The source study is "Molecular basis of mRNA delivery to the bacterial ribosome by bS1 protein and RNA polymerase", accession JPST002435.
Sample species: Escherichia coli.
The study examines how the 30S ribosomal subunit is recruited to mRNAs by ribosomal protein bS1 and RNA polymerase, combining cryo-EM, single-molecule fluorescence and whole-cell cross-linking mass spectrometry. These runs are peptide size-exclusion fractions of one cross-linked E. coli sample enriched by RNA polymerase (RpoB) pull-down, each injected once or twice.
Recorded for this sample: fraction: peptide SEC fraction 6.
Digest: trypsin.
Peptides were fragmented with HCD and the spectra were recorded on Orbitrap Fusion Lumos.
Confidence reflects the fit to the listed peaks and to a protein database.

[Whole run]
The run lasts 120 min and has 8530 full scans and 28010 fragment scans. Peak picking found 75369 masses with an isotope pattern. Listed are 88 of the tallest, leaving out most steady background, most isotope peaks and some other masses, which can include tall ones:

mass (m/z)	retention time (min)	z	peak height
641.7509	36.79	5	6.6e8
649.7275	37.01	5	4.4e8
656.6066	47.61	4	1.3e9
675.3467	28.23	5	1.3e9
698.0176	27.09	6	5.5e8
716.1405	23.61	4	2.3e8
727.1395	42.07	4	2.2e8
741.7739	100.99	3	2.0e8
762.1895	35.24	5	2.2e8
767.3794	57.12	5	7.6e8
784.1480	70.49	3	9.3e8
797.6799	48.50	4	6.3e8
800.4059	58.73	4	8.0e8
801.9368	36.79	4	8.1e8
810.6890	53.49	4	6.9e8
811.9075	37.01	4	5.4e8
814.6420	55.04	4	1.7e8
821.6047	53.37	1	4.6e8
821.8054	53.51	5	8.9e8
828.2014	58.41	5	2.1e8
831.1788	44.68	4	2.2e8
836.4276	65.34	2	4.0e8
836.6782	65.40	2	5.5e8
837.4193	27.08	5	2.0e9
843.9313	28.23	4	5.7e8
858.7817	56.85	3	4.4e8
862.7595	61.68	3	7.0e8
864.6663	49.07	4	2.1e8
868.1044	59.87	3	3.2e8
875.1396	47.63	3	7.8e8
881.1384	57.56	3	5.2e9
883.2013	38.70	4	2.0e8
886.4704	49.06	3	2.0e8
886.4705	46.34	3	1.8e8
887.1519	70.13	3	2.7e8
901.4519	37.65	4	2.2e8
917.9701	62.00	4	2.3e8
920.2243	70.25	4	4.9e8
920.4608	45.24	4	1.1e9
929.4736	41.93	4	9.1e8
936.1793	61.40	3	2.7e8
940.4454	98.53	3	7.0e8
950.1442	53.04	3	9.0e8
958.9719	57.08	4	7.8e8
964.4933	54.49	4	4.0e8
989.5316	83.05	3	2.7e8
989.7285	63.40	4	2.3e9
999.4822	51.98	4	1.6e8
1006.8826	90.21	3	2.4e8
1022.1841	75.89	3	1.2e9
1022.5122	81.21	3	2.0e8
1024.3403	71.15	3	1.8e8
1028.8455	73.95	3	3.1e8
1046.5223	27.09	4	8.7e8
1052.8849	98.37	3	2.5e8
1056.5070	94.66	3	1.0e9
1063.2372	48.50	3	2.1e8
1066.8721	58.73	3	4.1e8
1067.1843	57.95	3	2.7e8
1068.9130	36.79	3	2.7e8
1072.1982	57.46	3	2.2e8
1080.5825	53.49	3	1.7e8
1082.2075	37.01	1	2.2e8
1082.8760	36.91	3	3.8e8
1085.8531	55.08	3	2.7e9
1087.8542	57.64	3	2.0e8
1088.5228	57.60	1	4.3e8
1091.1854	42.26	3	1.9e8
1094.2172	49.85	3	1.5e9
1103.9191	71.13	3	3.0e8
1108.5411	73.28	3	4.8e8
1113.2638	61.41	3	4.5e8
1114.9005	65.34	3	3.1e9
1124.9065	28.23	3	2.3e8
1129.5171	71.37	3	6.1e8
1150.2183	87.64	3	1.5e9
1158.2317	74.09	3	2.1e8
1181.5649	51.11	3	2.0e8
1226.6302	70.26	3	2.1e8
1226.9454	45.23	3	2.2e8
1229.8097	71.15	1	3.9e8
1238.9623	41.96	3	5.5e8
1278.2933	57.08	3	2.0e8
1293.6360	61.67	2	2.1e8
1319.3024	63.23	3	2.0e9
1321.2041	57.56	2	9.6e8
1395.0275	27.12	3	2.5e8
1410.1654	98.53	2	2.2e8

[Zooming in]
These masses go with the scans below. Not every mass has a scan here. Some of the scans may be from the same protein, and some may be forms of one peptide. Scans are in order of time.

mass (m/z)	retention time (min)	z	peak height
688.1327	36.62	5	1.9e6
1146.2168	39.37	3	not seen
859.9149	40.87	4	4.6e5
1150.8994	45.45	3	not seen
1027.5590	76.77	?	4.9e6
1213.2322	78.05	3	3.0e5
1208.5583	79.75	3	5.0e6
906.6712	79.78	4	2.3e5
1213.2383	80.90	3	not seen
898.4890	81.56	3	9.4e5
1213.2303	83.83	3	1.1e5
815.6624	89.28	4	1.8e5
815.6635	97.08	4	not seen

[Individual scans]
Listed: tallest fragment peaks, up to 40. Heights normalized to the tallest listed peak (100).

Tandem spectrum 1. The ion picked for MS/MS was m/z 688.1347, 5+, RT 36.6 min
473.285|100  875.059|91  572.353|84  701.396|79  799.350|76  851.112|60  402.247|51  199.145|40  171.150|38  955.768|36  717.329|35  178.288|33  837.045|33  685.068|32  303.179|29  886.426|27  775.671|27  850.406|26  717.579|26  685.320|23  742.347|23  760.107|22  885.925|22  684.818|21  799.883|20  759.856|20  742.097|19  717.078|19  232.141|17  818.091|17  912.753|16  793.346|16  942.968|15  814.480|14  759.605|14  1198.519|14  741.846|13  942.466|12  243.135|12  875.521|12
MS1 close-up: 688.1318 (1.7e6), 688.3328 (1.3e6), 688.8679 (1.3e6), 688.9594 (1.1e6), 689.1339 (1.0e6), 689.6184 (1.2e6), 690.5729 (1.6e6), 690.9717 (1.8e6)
Best match: DHTSDQLHAEFDGKENEELEALNIEVAVAGR (prob. 0.90)
Identified fragments:
y2: 232.141
y3: 303.179
y4: 402.247
y5: 473.285
y6: 572.353
y7: 701.396
y8: 814.480
b20(3+): 775.671
b21(2+): 1198.519
b21(3+): 799.350
b22(3+): 837.045
b23(3+): 875.059
b24(3+): 912.753
b25(3+): 955.768
int EL: 243.135

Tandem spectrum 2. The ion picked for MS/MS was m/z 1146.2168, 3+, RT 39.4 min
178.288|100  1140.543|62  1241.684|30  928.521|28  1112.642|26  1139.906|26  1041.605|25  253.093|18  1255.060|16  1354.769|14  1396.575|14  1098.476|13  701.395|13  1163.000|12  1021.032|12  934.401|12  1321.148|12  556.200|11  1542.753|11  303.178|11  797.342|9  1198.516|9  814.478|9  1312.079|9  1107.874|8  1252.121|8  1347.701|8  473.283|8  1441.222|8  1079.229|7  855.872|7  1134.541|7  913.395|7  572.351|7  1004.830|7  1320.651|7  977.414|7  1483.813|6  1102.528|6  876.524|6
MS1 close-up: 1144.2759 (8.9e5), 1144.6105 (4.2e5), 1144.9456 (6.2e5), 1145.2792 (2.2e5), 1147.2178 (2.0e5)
Same neutral mass as scan 1, in a different charge state, but 3 min later. Shared peaks include scan 1's b21(2+), y3, y5, y6, y7 and y8.
Best match: DHTSDQLHAEFDGKENEELEALNIEVAVAGR (prob. 0.99)
Identified fragments:
y3: 303.178
y5: 473.283
y6: 572.351
y7: 701.395
y8: 814.478
y9: 928.521
y10: 1041.605
y11: 1112.642
y12: 1241.684
y13: 1354.769
y14: 1483.813
y19(2+): 1021.032
y23(2+): 1252.121
y24(2+): 1320.651
y26(2+): 1441.222
y30(3+): 1107.874
b2: 253.093
b5: 556.200
b7: 797.342
b8: 934.401
b12: 1396.575
b15(2+): 855.872
b17(2+): 977.414
b19(2+): 1098.476
b20(2+): 1163.000
b21(2+): 1198.516
b22(2+): 1255.060
b23(2+): 1312.079
precursor-NH3(3+): 1140.543
y24(2+)+i: 1321.148

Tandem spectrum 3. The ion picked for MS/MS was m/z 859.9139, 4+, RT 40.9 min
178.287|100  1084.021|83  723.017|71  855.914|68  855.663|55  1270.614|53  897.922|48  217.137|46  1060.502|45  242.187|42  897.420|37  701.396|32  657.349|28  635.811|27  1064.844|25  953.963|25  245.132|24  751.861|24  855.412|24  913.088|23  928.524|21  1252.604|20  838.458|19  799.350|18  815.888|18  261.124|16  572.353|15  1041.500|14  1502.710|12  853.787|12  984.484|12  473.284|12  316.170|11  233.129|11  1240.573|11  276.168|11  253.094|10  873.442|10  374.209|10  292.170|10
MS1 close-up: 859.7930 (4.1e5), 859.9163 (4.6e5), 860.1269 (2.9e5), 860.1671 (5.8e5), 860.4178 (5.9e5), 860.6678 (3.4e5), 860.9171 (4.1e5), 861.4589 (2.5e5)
Same neutral mass as scan 2, in a different charge state, but 2 min later. Shared peaks include that scan's b2, y5, y6, y7 and y9.
Best match: DHTSDQLHAEFDGKENEELEALNIEVAVAGR (prob. 0.60); alternatively something else (prob. 0.40)
Identified fragments:
y5: 473.284
y6: 572.353
y7: 701.396
y9: 928.524
b2: 253.094
b21(3+): 799.350
precursor-H2O(4+): 855.412
precursor-NH3(4+): 855.663
precursor-NH3(4+)+i: 855.914

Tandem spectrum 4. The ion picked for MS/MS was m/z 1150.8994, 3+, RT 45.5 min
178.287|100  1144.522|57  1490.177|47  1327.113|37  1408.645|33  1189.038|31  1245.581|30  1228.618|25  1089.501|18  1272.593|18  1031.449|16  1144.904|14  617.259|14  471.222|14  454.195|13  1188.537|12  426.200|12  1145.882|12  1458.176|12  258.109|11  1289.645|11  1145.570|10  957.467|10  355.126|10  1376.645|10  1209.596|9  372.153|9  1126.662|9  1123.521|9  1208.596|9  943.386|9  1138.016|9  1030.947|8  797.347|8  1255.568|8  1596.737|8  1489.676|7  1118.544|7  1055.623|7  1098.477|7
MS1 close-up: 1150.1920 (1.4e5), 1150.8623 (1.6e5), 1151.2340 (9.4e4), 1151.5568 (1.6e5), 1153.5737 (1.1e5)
Best match: DHTSDQLHAEFDGKENEELEALNIE[+14.0157]VAVAGR (prob. 0.35); alternatively something else (prob. 0.65)
Identified fragments:
y10: 1055.623
y11: 1126.662
b7: 797.347
b19(2+): 1098.477
b26(2+): 1489.676
precursor-H2O(3+): 1144.904

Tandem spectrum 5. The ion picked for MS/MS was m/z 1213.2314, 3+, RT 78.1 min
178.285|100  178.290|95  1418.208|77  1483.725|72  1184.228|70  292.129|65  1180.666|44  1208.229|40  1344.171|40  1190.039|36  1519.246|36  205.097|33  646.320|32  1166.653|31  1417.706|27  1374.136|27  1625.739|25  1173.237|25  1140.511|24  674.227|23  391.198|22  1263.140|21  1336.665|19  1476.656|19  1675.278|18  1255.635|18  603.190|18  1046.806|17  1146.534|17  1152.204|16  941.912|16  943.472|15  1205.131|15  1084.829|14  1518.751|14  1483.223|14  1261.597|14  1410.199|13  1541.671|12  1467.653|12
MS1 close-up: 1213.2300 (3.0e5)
Best match: unknown

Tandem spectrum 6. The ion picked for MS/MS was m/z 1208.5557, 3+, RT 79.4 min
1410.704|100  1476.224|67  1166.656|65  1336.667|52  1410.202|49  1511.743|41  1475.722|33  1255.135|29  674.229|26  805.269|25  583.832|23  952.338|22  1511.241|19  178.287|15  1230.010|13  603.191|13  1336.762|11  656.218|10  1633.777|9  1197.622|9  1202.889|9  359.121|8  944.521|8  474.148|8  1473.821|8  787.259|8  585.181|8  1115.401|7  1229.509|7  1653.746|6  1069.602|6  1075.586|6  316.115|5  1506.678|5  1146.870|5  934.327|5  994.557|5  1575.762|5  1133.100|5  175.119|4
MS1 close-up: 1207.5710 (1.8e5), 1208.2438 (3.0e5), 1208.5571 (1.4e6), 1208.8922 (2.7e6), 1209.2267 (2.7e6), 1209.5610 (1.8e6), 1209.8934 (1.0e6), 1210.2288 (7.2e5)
Best match: DAGDDEAMFYDEDYVTALEHGLPPTAGLGIGIDR (prob. 0.90)
Identified fragments:
y1: 175.119
y11: 1069.602
y12: 1166.656
y12(2+): 583.832
y14: 1336.762
y15: 1473.821
y19(2+): 944.521
y21(2+): 1075.586
y22(2+): 1133.100
y23(2+): 1197.622
y24(2+): 1255.135
y25(2+): 1336.667
y26(2+): 1410.202
y27(2+): 1475.722
y28(2+): 1511.241
y29(2+): 1575.762
b4: 359.121
b5: 474.148
b6: 603.191
b7: 674.229
b8: 805.269
b9: 952.338
b10: 1115.401
b22(2+): 1229.509
b6-H2O: 585.181
b7-H2O: 656.218
b8-H2O: 787.259
b9-H2O: 934.327
precursor-NH3(3+): 1202.889
int DEA: 316.115
b22(2+)+i: 1230.010
y26(2+)+i: 1410.704
y27(2+)+i: 1476.224
y28(2+)+i: 1511.743

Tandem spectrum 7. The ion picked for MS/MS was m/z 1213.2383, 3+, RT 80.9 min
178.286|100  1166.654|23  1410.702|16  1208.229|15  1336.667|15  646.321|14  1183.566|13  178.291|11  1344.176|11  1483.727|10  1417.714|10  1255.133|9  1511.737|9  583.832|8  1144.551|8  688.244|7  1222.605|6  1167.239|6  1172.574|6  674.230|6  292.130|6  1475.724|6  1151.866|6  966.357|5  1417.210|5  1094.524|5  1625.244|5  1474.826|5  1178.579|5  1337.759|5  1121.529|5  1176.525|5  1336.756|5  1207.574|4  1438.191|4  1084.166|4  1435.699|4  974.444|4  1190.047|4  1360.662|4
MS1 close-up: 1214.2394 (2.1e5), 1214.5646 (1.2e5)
Best match: unidentified

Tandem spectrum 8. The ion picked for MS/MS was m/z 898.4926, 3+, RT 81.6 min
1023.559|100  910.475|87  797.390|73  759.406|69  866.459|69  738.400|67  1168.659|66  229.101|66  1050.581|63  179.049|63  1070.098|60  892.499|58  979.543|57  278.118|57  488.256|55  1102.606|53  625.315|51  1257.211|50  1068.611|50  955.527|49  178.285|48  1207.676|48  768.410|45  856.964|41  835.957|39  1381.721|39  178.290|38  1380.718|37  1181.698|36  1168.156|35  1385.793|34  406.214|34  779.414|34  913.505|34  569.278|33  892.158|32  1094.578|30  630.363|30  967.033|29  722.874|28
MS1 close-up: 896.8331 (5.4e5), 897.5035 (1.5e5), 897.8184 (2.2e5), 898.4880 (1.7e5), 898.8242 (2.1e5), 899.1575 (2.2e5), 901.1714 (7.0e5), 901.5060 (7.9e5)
Best match: AKEIIFNSDTPIDLILLDIYMQK (prob. 0.90)
Identified fragments:
y3: 406.214
y4: 569.278
y6: 797.390
y7: 910.475
y8: 1023.559
b13(2+): 722.874
b14(2+): 779.414
b15(2+): 835.957
b16(2+): 892.499

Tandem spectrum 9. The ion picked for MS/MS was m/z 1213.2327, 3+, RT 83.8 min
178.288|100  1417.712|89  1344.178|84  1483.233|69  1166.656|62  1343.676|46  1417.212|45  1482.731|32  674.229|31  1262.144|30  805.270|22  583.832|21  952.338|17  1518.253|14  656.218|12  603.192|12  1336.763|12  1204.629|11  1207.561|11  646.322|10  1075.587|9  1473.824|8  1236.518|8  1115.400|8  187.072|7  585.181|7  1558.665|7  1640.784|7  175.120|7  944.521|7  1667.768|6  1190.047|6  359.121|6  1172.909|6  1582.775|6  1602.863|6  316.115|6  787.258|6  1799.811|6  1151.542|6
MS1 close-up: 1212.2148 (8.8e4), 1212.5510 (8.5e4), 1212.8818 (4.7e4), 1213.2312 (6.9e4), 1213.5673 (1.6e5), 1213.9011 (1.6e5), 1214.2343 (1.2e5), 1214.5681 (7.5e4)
Best match: DAGDDEAMFYDE[+14.0157]DYVTALEHGLPPTAGLGIGIDR (prob. 0.25); alternatively DAGDDEAMFYDED[+14.0157]YVTALEHGLPPTAGLGIGIDR (prob. 0.10); alternatively something else (prob. 0.65)
Identified fragments (first sequence):
y1: 175.120
y12: 1166.656
y12(2+): 583.832
y14: 1336.763
y15: 1473.824
y16: 1602.863
y19(2+): 944.521
y21(2+): 1075.587
y23(2+): 1204.629
y24(2+): 1262.144
y25(2+): 1343.676
y26(2+): 1417.212
y27(2+): 1482.731
y28(2+): 1518.253
y29(2+): 1582.775
b2: 187.072
b4: 359.121
b6: 603.192
b7: 674.229
b8: 805.270
b9: 952.338
b10: 1115.400
b22(2+): 1236.518
b6-H2O: 585.181
b7-H2O: 656.218
b8-H2O: 787.258
precursor-NH3(3+): 1207.561
int DEA: 316.115
y25(2+)+i: 1344.178
y26(2+)+i: 1417.712
y27(2+)+i: 1483.233

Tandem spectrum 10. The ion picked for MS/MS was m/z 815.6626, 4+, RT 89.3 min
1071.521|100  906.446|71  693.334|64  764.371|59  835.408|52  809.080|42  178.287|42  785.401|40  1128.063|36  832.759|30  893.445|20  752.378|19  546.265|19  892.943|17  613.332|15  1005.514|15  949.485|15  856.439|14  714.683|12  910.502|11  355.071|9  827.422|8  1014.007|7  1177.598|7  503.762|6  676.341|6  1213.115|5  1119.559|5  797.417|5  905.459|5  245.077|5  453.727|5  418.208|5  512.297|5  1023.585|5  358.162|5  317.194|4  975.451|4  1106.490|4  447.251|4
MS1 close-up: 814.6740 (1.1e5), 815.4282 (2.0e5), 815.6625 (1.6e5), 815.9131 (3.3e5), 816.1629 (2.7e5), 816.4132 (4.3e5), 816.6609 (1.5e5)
Best match: RVEIDPSLLE[+14.0157]DDKEMLEDLVAAAFNDAAR (prob. 0.30); alternatively RVEIDPSLLEDDKE[+14.0157]MLEDLVAAAFNDAAR (prob. 0.30); alternatively RVEIDPSLLED[+14.0157]DKEMLEDLVAAAFNDAAR (prob. 0.10); alternatively RVEIDPSLLEDD[+14.0157]KEMLEDLVAAAFNDAAR (prob. 0.10); alternatively something else (prob. 0.20)
Identified fragments (first sequence):
y3: 317.194
y5: 546.265
y6: 693.334
y7: 764.371
y8: 835.408
y8(2+): 418.208
y9: 906.446
y9(2+): 453.727
y10: 1005.514
b5: 613.332
b7: 797.417
b8: 910.502
b9: 1023.585
b9(2+): 512.297
b14(2+): 827.422
b15(2+): 892.943
b16(2+): 949.485
b17(2+): 1014.007
b17(3+): 676.341
b18(2+): 1071.521
b18(3+): 714.683
b19(2+): 1128.063
b19(3+): 752.378
b20(2+): 1177.598
b20(3+): 785.401
b21(2+): 1213.115
b21(3+): 809.080
b22(3+): 832.759
b23(3+): 856.439
b24(3+): 905.459
b19-NH3(2+): 1119.559
int ED: 245.077
int EID: 358.162
b15(2+)+i: 893.445

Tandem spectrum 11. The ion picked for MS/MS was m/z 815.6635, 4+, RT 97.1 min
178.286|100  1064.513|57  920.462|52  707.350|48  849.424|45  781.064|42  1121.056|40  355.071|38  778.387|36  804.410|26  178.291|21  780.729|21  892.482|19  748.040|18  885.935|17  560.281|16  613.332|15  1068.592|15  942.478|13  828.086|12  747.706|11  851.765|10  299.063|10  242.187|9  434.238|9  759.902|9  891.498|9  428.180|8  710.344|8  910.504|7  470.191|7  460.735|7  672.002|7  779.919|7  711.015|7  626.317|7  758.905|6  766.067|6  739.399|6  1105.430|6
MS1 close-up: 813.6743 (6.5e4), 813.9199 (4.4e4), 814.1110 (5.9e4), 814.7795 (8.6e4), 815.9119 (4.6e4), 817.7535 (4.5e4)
Best match: unidentified

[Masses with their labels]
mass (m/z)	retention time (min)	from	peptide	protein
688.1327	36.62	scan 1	DHTSDQLHAEFDGKENEELEALNIEVAVAGR	lysS
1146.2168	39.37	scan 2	DHTSDQLHAEFDGKENEELEALNIEVAVAGR	lysS
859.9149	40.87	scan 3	DHTSDQLHAEFDGKENEELEALNIEVAVAGR (uncertain)	lysS, if the peptide is right
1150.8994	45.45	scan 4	DHTSDQLHAEFDGKENEELEALNIE[+14.0157]VAVAGR (only a guess)	lysS, if the peptide is right
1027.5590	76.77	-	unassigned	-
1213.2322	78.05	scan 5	unassigned	-
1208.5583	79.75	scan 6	DAGDDEAMFYDEDYVTALEHGLPPTAGLGIGIDR	lysS
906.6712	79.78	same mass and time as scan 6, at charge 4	DAGDDEAMFYDEDYVTALEHGLPPTAGLGIGIDR	lysS
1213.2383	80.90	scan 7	unassigned	-
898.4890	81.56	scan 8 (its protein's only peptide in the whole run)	AKEIIFNSDTPIDLILLDIYMQK	dcuR (rests on one peptide)
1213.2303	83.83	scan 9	DAGDDEAMFYDE[+14.0157]DYVTALEHGLPPTAGLGIGIDR (only a guess)	lysS, if the peptide is right
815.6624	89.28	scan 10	RVEIDPSLLE[+14.0157]DDKEMLEDLVAAAFNDAAR (site uncertain)	ybaB
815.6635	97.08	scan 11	unassigned	-

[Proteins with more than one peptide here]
- Scans 1, 2 and 6: 2 peptides of Lysine--tRNA ligase (lysS, Q8XD57). These scans cover residues 43-73 and 448-481 of its 505 residues. Scans 3, 4 and 9 may belong here too.